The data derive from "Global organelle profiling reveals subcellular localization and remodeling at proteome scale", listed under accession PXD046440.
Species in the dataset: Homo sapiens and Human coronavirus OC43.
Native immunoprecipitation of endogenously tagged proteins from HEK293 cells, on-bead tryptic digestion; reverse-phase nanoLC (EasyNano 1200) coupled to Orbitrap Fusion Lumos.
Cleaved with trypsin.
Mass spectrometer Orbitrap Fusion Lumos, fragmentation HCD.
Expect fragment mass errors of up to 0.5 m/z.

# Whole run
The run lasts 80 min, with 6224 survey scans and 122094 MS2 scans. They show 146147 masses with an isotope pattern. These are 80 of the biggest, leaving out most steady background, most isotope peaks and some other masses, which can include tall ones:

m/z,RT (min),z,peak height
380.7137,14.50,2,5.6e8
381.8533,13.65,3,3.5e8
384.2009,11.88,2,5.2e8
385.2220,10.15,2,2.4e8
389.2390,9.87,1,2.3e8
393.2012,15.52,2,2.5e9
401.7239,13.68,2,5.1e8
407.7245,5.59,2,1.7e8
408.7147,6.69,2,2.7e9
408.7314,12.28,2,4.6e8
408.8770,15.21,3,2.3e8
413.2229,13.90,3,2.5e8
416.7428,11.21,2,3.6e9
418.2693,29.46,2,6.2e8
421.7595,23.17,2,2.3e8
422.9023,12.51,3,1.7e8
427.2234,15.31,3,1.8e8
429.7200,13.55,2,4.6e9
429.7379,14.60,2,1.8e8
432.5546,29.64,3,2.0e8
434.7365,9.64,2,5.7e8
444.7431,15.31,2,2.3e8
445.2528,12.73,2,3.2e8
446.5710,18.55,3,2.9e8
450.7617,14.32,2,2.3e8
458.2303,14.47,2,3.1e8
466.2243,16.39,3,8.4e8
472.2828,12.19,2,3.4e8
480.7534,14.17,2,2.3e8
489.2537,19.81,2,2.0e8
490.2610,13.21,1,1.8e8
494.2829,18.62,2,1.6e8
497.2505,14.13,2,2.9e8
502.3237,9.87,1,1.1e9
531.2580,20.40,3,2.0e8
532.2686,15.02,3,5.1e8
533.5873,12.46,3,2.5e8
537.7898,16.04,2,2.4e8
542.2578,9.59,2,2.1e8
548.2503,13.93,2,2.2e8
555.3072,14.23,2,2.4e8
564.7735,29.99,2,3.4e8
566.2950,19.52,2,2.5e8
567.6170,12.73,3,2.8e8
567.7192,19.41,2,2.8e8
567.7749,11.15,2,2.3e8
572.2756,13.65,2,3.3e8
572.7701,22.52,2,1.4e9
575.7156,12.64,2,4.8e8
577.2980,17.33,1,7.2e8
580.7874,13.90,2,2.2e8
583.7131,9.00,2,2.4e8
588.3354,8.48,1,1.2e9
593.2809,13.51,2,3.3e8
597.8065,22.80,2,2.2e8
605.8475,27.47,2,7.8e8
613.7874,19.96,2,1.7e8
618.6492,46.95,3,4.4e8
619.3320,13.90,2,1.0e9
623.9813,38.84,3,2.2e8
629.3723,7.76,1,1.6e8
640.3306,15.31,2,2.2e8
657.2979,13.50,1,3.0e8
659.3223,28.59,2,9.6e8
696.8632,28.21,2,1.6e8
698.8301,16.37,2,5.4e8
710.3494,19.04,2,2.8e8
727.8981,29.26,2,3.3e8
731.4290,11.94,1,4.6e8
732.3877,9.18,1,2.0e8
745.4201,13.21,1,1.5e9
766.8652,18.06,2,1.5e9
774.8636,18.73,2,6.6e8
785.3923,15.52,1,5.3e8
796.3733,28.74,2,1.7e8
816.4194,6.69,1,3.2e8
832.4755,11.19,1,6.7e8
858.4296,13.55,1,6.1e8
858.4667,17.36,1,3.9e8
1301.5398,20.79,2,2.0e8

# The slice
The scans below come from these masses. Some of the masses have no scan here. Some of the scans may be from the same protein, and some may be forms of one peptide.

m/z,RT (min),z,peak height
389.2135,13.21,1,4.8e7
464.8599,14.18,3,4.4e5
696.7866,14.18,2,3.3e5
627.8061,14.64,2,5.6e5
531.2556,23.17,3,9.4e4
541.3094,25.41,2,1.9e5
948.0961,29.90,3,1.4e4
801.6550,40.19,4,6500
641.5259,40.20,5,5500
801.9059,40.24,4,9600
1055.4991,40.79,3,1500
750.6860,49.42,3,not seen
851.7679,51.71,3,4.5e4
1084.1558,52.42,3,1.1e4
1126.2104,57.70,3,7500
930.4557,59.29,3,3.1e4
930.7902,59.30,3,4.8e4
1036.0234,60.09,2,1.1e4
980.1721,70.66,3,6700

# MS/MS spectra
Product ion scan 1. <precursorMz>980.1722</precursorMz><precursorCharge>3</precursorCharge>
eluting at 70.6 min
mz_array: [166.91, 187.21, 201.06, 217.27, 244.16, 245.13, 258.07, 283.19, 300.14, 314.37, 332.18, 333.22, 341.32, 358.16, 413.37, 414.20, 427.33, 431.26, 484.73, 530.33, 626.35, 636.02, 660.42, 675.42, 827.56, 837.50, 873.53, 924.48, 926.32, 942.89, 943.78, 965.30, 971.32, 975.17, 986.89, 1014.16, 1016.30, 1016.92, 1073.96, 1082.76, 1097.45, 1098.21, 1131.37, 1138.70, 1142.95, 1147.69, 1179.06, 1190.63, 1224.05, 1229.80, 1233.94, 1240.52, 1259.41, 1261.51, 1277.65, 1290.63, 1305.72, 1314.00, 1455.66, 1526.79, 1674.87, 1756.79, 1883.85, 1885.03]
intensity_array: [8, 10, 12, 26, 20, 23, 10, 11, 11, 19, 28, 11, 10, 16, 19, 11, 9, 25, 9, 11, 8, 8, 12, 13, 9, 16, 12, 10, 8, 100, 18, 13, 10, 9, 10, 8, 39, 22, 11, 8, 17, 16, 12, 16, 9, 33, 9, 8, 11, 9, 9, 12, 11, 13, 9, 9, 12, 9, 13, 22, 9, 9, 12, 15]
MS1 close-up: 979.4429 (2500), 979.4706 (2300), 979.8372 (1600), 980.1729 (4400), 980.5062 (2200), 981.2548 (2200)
Top hit: DVPFSVVYFPLFANLN(deam)QLGRPASEEK
Est. probability: 35%
Other candidates: DVPFSVVYFPLFANLNQ(deam)LGRPASEEK (30%); DVPFSVVYFPLFAN(deam)LNQLGRPASEEK (5%)
The peaks do not settle the modification site.
Protein: Mitochondrial glutamate carrier 1 (SLC25A22, Q9H936), if the peptide is right
Fragment assignments (top candidate): a2 at 187.21, y2-H2O at 258.07, a4 at 431.26, y6 at 660.42, y22+++ at 827.56, y8 at 873.53, y17++ at 942.89, y18++ at 1016.30, b20-H2O++ at 1131.37, y20-H2O++ at 1138.70, y20++ at 1147.69, b22++ at 1224.05, y11 at 1229.80, y22++ at 1240.52, y23++ at 1314.00, y15 at 1674.87

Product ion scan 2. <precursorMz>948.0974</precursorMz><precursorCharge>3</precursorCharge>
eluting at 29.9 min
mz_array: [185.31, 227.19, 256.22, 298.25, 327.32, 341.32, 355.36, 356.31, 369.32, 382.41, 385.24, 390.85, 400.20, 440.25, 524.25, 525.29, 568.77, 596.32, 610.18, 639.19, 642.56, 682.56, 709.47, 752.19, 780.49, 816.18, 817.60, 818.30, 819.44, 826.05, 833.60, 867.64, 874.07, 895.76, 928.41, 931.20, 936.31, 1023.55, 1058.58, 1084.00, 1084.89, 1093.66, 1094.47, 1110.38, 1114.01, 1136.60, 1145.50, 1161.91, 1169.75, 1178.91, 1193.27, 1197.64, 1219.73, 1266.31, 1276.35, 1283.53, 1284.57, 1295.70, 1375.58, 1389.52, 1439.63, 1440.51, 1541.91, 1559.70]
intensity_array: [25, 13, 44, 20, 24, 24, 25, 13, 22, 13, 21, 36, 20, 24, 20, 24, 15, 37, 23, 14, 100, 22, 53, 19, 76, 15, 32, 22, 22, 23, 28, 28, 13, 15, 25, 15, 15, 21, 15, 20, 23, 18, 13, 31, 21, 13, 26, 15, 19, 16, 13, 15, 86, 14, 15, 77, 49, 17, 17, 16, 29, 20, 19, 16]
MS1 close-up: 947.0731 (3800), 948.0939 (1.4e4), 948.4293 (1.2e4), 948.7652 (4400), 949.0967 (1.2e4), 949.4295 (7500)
Top hit: RLAALALASSENSSSTPEEC(cam)EEM(ox)SEK
Est. probability: 90%
Protein: Nucleolar protein 56 (NOP56, O00567)
Fragment assignments: b3 at 341.32, b7++ at 355.36, b8++ at 390.85, b5 at 525.29, b6 at 596.32, y5 at 639.19, y10++ or b13++ at 642.56, b7 at 709.47, b8 or b16++ at 780.49, b9 at 867.64, y7 at 928.41, y19-H2O++ at 1058.58, b21-H2O++ at 1093.66, b12 at 1197.64, y10 at 1283.53, y10 13C at 1284.57, b16 at 1559.70

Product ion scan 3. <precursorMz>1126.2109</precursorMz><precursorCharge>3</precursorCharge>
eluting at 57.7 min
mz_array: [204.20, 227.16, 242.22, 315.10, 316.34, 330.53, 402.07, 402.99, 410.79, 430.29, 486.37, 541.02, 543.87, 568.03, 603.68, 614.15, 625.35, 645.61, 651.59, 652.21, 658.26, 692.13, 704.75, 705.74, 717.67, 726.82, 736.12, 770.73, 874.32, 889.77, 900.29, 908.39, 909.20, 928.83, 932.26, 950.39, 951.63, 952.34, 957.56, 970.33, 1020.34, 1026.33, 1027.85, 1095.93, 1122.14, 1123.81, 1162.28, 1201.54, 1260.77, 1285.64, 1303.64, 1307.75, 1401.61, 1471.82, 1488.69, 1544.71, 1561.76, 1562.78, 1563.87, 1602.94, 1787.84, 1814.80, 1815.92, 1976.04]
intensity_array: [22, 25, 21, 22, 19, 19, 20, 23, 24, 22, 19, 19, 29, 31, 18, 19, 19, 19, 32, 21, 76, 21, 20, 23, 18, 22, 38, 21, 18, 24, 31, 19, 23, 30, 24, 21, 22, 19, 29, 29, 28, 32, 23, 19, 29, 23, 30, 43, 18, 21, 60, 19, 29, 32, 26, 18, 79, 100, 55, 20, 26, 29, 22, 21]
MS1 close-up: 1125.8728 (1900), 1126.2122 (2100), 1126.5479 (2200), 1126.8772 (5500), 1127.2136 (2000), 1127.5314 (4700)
Top hit: RLSATEPSDEDTVSLNVPMSNIMEEEQ(deam)IIK
Est. probability: 70%
Other candidates: RLSATEPSDEDTVSLNVPMSNIMEEEQIIK with an M+1 precursor (10%)
The extra dalton could be deamidation or an isotope peak.
Protein: Leucine-rich repeat and calponin homology domain-containing protein 1 (LRCH1, Q9Y2L9), if the peptide is right
Fragment assignments (top candidate): a2 or y2-H2O at 242.22, b10++ at 543.87, b12++ at 651.59, b6 at 658.26, b17++ at 908.39, b9 at 957.56, y8 at 1020.34, b11 at 1201.54, b12-NH3 at 1285.64, b13 at 1401.61, b14 at 1488.69, y13-H2O at 1544.71, y13 at 1562.78, y13 13C at 1563.87, b17 at 1814.80, b17 13C at 1815.92, y17 at 1976.04

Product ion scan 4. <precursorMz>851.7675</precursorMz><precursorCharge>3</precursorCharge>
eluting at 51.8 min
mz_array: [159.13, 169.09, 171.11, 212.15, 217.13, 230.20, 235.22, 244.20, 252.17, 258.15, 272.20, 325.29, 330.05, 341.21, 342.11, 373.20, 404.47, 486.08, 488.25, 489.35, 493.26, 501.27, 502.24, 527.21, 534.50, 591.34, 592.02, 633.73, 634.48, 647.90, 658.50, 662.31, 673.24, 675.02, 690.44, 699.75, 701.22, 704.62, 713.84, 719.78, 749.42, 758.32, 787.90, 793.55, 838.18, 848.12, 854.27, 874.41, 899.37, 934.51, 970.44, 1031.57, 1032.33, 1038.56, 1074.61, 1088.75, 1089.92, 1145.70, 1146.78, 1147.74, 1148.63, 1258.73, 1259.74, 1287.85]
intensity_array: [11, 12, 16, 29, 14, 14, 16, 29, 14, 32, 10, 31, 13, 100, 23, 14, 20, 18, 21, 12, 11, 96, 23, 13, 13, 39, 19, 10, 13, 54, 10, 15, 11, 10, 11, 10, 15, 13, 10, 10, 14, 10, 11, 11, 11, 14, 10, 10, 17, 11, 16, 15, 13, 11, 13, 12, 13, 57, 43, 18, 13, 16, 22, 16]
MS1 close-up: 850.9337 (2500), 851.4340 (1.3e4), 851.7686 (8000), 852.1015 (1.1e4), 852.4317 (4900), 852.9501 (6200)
Top hit: C(cam)PPC(cam)KC(cam)PAPNLLGGPSVFIFPPK
Est. probability: 99%
Fragment assignments: y3++ at 171.11, a2 at 230.20, y2 at 244.20, b2 at 258.15, y3 at 341.21, y4 at 488.25, b10++ at 592.02, y8 at 934.51, y9 at 1031.57, y10 at 1088.75, y11 at 1145.70, y11 13C at 1146.78, y12 at 1258.73

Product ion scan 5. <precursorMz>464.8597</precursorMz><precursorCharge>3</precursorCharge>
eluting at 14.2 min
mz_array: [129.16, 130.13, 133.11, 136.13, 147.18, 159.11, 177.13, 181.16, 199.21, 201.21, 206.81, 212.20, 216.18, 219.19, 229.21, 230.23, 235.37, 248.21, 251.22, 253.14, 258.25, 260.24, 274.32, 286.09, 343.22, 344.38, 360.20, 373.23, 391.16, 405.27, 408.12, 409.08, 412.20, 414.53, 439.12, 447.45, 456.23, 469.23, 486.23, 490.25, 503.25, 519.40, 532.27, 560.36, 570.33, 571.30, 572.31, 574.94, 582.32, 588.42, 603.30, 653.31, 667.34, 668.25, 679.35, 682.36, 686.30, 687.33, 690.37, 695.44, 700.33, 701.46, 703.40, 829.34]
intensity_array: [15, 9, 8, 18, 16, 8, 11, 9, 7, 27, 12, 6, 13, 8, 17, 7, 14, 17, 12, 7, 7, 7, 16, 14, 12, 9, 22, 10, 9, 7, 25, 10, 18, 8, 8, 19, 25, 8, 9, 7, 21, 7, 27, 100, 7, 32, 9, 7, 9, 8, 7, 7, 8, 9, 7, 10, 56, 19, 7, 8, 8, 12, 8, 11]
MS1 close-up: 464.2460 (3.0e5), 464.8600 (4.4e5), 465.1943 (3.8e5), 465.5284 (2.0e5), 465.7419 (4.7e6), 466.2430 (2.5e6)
Top hit: REGC(cam)GFDYC(cam)TK
Est. probability: 99%
Protein: F-box only protein 5 (FBXO5, Q9UKT4)
Fragment assignments: a1 or y1-H2O at 129.16, immonium Y at 136.13, y1 at 147.18, y2 at 248.21, a2 at 258.25, b2 or y4++ at 286.09, b3 at 343.22, y3-NH3 at 391.16, y3 or y6-H2O++ at 408.12, b4-NH3 at 486.23, b4 at 503.25, b5 at 560.36, y4 at 571.30, y4 13C at 572.31, y5 at 686.30, y5 13C at 687.33

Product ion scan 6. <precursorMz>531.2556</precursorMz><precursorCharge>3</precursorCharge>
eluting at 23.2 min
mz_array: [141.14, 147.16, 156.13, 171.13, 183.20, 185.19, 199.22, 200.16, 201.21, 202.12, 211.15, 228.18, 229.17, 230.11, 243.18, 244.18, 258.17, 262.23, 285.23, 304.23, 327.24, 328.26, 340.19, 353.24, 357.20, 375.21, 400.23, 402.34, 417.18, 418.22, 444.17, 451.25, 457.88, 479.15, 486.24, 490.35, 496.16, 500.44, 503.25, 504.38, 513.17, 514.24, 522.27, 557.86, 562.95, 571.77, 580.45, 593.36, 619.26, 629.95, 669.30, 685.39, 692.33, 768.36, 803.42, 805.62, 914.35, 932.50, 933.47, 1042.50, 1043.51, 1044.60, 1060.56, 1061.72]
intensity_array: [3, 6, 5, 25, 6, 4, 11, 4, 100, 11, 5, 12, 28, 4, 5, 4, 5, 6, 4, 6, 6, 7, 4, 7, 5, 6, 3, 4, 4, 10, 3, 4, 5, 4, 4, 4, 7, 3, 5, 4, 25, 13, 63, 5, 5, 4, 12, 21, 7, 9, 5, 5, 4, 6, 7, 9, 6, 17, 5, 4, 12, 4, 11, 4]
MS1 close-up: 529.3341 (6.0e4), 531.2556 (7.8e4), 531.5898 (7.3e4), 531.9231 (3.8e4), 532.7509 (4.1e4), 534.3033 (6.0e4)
Top hit: unknown

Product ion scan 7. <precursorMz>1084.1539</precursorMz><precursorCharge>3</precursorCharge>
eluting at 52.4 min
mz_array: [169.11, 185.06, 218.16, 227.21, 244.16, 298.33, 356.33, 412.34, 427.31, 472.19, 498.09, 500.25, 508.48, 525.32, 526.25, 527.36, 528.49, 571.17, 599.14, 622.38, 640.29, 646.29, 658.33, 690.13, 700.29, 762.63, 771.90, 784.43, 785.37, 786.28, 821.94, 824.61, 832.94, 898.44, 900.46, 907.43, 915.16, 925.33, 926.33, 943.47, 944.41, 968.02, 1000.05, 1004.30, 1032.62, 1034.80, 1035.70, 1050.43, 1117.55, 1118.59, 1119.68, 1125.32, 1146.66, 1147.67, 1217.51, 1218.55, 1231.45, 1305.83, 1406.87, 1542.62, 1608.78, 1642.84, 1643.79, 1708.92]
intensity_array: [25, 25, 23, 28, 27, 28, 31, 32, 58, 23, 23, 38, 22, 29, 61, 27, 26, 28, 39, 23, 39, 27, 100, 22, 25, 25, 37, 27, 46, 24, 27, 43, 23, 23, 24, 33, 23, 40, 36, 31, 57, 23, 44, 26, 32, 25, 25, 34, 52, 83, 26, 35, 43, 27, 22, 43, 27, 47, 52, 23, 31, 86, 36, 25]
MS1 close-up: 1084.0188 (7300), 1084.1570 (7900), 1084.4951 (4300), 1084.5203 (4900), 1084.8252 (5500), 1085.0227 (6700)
Top hit: TPEGDASPSTPEENETTTTSAFTIQEYFAK with an M+1 precursor
Est. probability: 35%
Other candidates: TPEGDASPSTPEENETTTTSAFTIQ(deam)EYFAK (25%)
The extra dalton could be deamidation or an isotope peak.
Protein: PIN2/TERF1-interacting telomerase inhibitor 1 (PINX1, Q96BK5), if the peptide is right
Fragment assignments (top candidate): y2 at 218.16, a5 or b10++ at 472.19, b5 at 500.25, b6 at 571.17, b7-H2O at 640.29, b7 at 658.33, b15-H2O++ at 762.63, y6 at 785.37, y6 13C at 786.28, b16++ at 821.94, y7 at 898.44, b10 at 943.47, y9 at 1146.66, y9 13C at 1147.67, b16 at 1642.84, b16 13C at 1643.79, y15 at 1708.92

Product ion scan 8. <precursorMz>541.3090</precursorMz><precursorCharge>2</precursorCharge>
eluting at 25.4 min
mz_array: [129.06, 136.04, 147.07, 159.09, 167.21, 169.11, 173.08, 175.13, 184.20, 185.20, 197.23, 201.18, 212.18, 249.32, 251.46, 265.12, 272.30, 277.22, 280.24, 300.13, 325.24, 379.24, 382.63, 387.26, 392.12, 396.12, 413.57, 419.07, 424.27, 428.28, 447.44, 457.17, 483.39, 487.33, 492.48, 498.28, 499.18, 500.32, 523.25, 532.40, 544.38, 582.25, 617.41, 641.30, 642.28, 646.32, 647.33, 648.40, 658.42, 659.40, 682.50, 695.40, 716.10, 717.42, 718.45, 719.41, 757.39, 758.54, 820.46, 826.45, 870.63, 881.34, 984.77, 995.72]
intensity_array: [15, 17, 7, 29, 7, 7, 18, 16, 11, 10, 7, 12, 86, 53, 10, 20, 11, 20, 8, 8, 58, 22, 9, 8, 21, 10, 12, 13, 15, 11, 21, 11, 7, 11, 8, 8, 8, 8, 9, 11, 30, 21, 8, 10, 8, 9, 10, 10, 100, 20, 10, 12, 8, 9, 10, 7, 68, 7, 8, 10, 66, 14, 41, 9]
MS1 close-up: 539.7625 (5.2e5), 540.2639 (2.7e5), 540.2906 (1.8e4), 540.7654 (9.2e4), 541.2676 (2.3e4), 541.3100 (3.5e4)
Top hit: PNLVNGLQAR
Est. probability: 99%
Protein: Ergosterol biosynthetic protein 28 homolog (ERG28, Q9UKR5)
Fragment assignments: y1 at 175.13, a2 at 184.20, b2 at 212.18, b3 at 325.24, y7++ at 379.24, b4 at 424.27, y4 at 487.33, precursor-H2O++ at 532.40, y5 at 544.38, y6 at 658.42, y6 13C at 659.40, y7 at 757.39, y7 13C at 758.54, y8 at 870.63, y9 at 984.77

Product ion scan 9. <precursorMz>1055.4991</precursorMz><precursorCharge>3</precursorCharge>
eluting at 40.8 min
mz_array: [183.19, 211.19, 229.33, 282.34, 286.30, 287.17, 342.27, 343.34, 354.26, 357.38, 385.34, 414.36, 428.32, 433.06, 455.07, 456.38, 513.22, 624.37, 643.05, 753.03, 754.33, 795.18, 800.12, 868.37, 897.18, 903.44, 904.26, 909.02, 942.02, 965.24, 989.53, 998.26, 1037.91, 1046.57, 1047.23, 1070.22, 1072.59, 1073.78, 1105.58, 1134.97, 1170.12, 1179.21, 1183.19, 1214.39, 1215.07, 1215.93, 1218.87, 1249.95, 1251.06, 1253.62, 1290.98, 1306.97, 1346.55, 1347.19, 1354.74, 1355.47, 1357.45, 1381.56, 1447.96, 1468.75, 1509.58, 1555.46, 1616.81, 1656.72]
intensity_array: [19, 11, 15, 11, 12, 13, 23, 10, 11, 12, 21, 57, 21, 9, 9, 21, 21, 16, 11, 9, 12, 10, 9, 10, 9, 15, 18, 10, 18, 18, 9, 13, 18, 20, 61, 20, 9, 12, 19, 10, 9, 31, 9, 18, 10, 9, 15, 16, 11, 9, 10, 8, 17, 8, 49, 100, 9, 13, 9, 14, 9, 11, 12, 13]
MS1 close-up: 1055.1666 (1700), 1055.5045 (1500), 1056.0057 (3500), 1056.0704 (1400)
Top hit: VADGLPLAASMQEDEQSGRDLQ(deam)QYQSQAK
Est. probability: 25%
Other candidates: VADGLPLAASMQEDEQSGRDLQQYQ(deam)SQAK (20%); VADGLPLAASMQEDEQSGRDLQQ(deam)YQSQAK (20%); VADGLPLAASMQ(deam)EDEQSGRDLQQYQSQAK (5%)
The peaks do not settle the modification site.
Protein: Vesicle-trafficking protein SEC22b (SEC22B, O75396), if the peptide is right
Fragment assignments (top candidate): b3 at 286.30, y4 at 433.06, b5 at 456.38, y18++ at 1070.22, y20-H2O++ at 1170.12, y20++ at 1179.21, y21++ at 1214.39, y22++ at 1249.95, y23++ at 1306.97, y24++ at 1355.47, y13 or b28++ at 1509.58

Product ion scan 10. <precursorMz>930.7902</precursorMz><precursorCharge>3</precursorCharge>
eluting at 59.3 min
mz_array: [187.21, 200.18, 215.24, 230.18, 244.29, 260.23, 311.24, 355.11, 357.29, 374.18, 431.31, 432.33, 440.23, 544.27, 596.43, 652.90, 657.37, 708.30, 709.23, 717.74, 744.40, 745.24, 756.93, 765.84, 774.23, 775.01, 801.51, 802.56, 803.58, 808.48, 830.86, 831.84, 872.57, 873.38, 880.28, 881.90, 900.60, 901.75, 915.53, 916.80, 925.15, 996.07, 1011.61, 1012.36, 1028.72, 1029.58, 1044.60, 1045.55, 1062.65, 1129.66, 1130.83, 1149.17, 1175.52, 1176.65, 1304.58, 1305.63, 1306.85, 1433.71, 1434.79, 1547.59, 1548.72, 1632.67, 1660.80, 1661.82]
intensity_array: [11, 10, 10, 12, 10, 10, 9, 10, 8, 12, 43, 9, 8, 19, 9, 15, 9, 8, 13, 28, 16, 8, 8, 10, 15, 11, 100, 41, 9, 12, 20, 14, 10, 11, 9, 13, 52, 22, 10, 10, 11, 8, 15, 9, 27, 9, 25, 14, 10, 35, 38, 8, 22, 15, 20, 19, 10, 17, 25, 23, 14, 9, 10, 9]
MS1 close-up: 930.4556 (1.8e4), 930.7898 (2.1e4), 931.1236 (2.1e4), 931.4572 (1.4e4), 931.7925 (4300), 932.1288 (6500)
Top hit: ITNDAREDEMEENLTQVGSILGNLK with an M+1 precursor
Est. probability: 85%
Protein: Synaptosomal-associated protein 23 (SNAP23, O00161)
Fragment assignments: a2 at 187.21, b2 at 215.24, y2 at 260.23, b3-H2O at 311.24, y3-NH3 at 357.29, y3 at 374.18, y4 at 431.31, y4 13C at 432.33, y5 at 544.27, b11++ at 652.90, y6 at 657.37, b12-H2O++ at 708.30, b12++ at 717.74, y7 at 744.40, y7 13C at 745.24, b13++ at 774.23, y8 at 801.51, y8 13C at 802.56, b14++ at 830.86, b15-H2O++ at 872.57, y9 at 900.60, y9 13C at 901.75, b8 at 915.53, y10-NH3 at 1011.61, y10 at 1028.72, y10 13C at 1029.58, b9 at 1044.60, b9 13C at 1045.55, y11 at 1129.66, b10 at 1175.52, b10 13C at 1176.65, b11 at 1304.58, b11 13C at 1305.63, b12 at 1433.71, b13 at 1547.59, b13 13C at 1548.72, b14 at 1660.80, b14 13C at 1661.82

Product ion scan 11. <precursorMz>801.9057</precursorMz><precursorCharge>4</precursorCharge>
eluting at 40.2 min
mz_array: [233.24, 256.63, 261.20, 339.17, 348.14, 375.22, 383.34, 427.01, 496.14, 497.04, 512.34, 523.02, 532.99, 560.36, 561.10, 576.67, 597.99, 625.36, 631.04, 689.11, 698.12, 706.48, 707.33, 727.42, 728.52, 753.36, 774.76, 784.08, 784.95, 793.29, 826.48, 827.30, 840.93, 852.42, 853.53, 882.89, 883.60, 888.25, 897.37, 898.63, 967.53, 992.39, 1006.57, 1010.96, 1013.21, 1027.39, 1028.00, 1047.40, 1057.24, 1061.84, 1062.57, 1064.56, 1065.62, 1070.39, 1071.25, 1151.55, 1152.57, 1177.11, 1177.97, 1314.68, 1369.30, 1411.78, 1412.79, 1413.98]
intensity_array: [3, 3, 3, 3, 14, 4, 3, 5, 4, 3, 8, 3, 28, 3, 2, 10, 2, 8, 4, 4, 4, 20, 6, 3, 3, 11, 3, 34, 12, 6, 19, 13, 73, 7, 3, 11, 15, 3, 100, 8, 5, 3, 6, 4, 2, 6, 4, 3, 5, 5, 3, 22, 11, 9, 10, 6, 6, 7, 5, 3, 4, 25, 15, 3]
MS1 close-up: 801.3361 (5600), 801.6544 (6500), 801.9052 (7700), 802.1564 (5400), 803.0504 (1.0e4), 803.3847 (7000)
Top hit: RPEIPTEQ(deam)SREENLIPYSPDVQIHAER
Est. probability: 65%
Other candidates: RPEIPTEQSREEN(deam)LIPYSPDVQIHAER (20%)
The peaks do not settle the modification site.
Protein: ER membrane protein complex subunit 1 (EMC1, Q8N766)
Fragment assignments (top candidate): y4++ at 256.63, b6++ at 348.14, y3 at 375.22, b3 at 383.34, b4 at 496.14, y4 at 512.34, y9++ at 532.99, y10++ at 576.67, y5 at 625.36, y12++ at 706.48, b12++ at 727.42, y6 at 753.36, b13++ at 784.08, b14++ at 840.93, y7 at 852.42, y7 13C at 853.53, b15++ at 897.37, y8 at 967.53, y9 at 1064.56, y9 13C at 1065.62, b18++ at 1071.25, y10 at 1151.55, b20++ at 1177.11, y11 at 1314.68, y12 or y24++ at 1411.78

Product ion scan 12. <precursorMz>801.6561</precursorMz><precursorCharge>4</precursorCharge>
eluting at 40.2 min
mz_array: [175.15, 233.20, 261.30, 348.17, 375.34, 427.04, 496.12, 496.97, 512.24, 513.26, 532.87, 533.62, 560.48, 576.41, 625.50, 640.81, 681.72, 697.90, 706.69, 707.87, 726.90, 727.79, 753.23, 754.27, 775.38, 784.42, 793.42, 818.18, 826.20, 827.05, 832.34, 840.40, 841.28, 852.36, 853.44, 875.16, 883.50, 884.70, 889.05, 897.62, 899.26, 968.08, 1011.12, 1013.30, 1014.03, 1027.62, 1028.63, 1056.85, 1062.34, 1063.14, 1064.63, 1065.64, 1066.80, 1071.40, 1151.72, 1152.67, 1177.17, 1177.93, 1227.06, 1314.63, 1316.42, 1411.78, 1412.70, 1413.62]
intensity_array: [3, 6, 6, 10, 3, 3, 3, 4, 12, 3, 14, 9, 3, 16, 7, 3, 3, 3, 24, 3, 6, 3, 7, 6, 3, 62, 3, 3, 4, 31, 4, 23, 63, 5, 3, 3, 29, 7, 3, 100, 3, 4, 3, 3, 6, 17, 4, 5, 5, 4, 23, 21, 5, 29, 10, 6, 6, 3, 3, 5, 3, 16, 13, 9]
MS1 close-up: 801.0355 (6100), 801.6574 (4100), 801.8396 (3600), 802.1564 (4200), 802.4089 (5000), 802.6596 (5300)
Top hit: RPEIPTEQSREENLIPYSPDVQIHAER
Est. probability: 99%
Protein: ER membrane protein complex subunit 1 (EMC1, Q8N766)
Fragment assignments: y1 at 175.15, b6++ at 348.17, y3 at 375.34, y7++ at 427.04, y4 at 512.24, y4 13C at 513.26, y9++ at 532.87, b5-NH3 or y10++ at 576.41, y5 at 625.50, y12++ at 706.69, b12++ at 726.90, b14++ at 840.40, y7 at 852.36, y7 13C at 853.44, y9 at 1064.63, y10 at 1151.72, y10 13C at 1152.67, y11 at 1314.63, y12 at 1411.78, y12 13C at 1412.70

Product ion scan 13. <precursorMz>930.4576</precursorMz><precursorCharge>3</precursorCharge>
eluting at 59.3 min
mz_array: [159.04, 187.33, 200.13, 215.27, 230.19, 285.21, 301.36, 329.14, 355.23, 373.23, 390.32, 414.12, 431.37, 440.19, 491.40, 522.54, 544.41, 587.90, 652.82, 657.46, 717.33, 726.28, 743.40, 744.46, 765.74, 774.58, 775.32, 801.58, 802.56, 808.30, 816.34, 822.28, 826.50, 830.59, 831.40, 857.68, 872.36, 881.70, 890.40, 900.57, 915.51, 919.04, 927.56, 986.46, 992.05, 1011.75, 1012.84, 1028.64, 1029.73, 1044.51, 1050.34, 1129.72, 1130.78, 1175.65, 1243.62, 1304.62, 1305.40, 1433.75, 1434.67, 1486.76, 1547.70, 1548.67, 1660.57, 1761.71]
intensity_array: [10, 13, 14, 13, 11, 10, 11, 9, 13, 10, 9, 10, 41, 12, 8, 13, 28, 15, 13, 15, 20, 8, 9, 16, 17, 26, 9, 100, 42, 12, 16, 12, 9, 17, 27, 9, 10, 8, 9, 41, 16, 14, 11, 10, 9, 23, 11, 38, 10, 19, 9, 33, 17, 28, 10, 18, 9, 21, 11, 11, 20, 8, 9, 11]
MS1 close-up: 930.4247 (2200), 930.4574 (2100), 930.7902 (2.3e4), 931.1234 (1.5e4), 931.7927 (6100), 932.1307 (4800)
Top hit: ITNDAREDEMEENLTQVGSILGNLK
Est. probability: 99%
Protein: Synaptosomal-associated protein 23 (SNAP23, O00161)
Fragment assignments: b2 at 215.27, b3 or y6++ at 329.14, y4 at 431.37, y5 at 544.41, b11++ at 652.82, y6 at 657.46, b12++ at 717.33, y14++ at 743.40, y7 at 744.46, b13++ at 774.58, y8 at 801.58, y8 13C at 802.56, y15++ at 808.30, b15++ at 881.70, y9 at 900.57, b8 at 915.51, y10-NH3 at 1011.75, y10-NH3 13C at 1012.84, y10 at 1028.64, y10 13C at 1029.73, b9 at 1044.51, y11 at 1129.72, y11 13C at 1130.78, b10 at 1175.65, b11 at 1304.62, b12 at 1433.75, b12 13C at 1434.67, b13 at 1547.70, b13 13C at 1548.67, b15 at 1761.71

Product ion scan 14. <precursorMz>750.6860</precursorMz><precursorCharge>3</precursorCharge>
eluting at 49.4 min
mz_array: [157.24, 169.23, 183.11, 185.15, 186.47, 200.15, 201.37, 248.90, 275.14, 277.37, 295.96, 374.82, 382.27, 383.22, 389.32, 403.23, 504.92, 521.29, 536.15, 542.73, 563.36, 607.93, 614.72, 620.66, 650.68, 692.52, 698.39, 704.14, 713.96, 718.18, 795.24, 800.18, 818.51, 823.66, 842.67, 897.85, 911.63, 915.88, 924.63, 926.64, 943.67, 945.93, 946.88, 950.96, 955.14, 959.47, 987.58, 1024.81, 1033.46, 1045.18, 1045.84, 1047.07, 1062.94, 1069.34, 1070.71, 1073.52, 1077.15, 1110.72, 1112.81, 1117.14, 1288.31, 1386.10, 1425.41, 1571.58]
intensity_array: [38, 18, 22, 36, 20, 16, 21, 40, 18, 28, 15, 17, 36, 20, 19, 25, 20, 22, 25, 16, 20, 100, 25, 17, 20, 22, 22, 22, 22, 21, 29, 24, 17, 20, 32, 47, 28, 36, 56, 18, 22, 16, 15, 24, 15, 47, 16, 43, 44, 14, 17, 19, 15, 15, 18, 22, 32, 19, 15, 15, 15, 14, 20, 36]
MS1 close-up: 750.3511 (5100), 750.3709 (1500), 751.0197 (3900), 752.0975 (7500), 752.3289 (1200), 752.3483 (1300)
Top hit: LAFAYLEDLHSEFDEQ(deam)HGK
Est. probability: 55%
Protein: Vesicle-trafficking protein SEC22b (SEC22B, O75396), if the peptide is right
Fragment assignments: a2 at 157.24, b2 at 185.15, b4 at 403.23, y10++ at 607.93, y14++ at 842.67, y15++ at 924.63, y16-H2O++ at 950.96, y17++ at 1033.46, y18++ at 1069.34, y9 at 1077.15, y13 at 1571.58

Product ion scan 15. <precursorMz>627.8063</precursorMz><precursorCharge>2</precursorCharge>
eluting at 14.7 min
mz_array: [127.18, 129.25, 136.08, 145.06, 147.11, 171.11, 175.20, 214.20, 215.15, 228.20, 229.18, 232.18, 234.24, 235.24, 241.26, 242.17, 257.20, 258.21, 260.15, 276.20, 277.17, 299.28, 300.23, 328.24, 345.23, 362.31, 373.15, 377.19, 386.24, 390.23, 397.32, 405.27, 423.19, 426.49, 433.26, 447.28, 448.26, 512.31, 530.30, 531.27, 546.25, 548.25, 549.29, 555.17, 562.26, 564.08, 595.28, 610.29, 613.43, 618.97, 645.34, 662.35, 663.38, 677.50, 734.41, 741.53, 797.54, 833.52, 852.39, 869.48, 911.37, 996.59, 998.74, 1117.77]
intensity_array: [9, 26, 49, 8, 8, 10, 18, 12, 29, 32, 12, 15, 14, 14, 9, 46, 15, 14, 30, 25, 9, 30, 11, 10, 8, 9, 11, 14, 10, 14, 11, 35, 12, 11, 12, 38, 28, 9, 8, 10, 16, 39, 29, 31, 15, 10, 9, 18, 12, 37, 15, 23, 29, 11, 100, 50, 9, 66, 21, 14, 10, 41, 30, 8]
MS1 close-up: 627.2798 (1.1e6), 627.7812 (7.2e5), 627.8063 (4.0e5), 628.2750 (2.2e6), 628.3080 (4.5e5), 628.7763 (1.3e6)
Top hit: GAQEQGATDHIK
Est. probability: 99%
Protein: PIN2/TERF1-interacting telomerase inhibitor 1 (PINX1, Q96BK5)
Fragment assignments: b2 or y1-H2O at 129.25, y1 at 147.11, y2-H2O at 242.17, b3 at 257.20, y2 at 260.15, b4 at 386.24, y3 at 397.32, y4 at 512.31, b11++ or y10-H2O++ at 555.17, y10++ at 564.08, y5 at 613.43, precursor-H2O++ at 618.97, y7 at 741.53, y8 at 869.48, y9 at 998.74

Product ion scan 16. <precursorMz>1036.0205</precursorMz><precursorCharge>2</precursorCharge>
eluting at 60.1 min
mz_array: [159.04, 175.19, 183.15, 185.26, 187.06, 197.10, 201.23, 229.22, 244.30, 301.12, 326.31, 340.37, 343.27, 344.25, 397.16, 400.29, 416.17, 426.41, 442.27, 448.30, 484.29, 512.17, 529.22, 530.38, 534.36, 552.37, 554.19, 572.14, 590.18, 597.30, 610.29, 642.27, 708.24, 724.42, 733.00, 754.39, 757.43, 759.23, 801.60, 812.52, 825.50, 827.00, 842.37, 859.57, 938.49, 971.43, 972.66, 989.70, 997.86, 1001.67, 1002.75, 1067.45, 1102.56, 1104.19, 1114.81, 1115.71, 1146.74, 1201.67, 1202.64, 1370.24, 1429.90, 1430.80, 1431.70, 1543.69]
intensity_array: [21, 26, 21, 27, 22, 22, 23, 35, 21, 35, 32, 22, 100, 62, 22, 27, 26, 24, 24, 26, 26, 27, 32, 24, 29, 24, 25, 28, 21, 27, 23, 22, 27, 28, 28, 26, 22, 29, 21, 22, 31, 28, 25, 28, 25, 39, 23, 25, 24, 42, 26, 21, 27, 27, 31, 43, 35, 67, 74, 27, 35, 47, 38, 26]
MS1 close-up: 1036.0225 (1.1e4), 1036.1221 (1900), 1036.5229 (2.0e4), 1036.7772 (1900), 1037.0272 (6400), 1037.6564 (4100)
Top hit: LDGNELDLSLSDLN(deam)EVPVK
Est. probability: 75%
Protein: Leucine-rich repeat-containing protein 59 (LRRC59, Q96AG4), if the peptide is right
Fragment assignments: a2 at 201.23, b2 at 229.22, y3-NH3 at 326.31, y3 at 343.27, b4 at 400.29, y4 at 442.27, b5-NH3 at 512.17, b5 at 529.22, b6 at 642.27, b7 at 757.43, a8 at 842.37, y9 at 1001.67, y9 13C at 1002.75, y10 at 1114.81, y11 at 1201.67, y13 at 1429.90

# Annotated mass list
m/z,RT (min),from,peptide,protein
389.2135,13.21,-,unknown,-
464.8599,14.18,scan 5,REGC(cam)GFDYC(cam)TK,FBXO5
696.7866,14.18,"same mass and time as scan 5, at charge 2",REGC(cam)GFDYC(cam)TK,FBXO5
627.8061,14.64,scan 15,GAQEQGATDHIK,PINX1
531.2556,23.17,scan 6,unknown,-
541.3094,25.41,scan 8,PNLVNGLQAR,ERG28
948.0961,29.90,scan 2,RLAALALASSENSSSTPEEC(cam)EEM(ox)SEK,NOP56
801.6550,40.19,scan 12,RPEIPTEQSREENLIPYSPDVQIHAER,EMC1
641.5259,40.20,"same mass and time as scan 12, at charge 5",RPEIPTEQSREENLIPYSPDVQIHAER,EMC1
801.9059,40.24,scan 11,RPEIPTEQ(deam)SREENLIPYSPDVQIHAER (site uncertain),EMC1
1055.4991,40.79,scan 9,VADGLPLAASMQEDEQSGRDLQ(deam)QYQSQAK (only a guess),"SEC22B, if the peptide is right"
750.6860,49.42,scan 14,LAFAYLEDLHSEFDEQ(deam)HGK (uncertain),"SEC22B, if the peptide is right"
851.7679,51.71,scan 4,C(cam)PPC(cam)KC(cam)PAPNLLGGPSVFIFPPK,-
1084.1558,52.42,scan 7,TPEGDASPSTPEENETTTTSAFTIQEYFAK with an M+1 precursor (only a guess),"PINX1, if the peptide is right"
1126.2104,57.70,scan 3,RLSATEPSDEDTVSLNVPMSNIMEEEQ(deam)IIK (uncertain),"LRCH1, if the peptide is right"
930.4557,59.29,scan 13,ITNDAREDEMEENLTQVGSILGNLK,SNAP23
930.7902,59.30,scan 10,ITNDAREDEMEENLTQVGSILGNLK with an M+1 precursor,SNAP23
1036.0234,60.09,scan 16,LDGNELDLSLSDLN(deam)EVPVK (uncertain),"LRRC59, if the peptide is right"
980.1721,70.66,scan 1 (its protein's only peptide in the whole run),DVPFSVVYFPLFANLN(deam)QLGRPASEEK (only a guess),"SLC25A22, if the peptide is right (rests on one peptide)"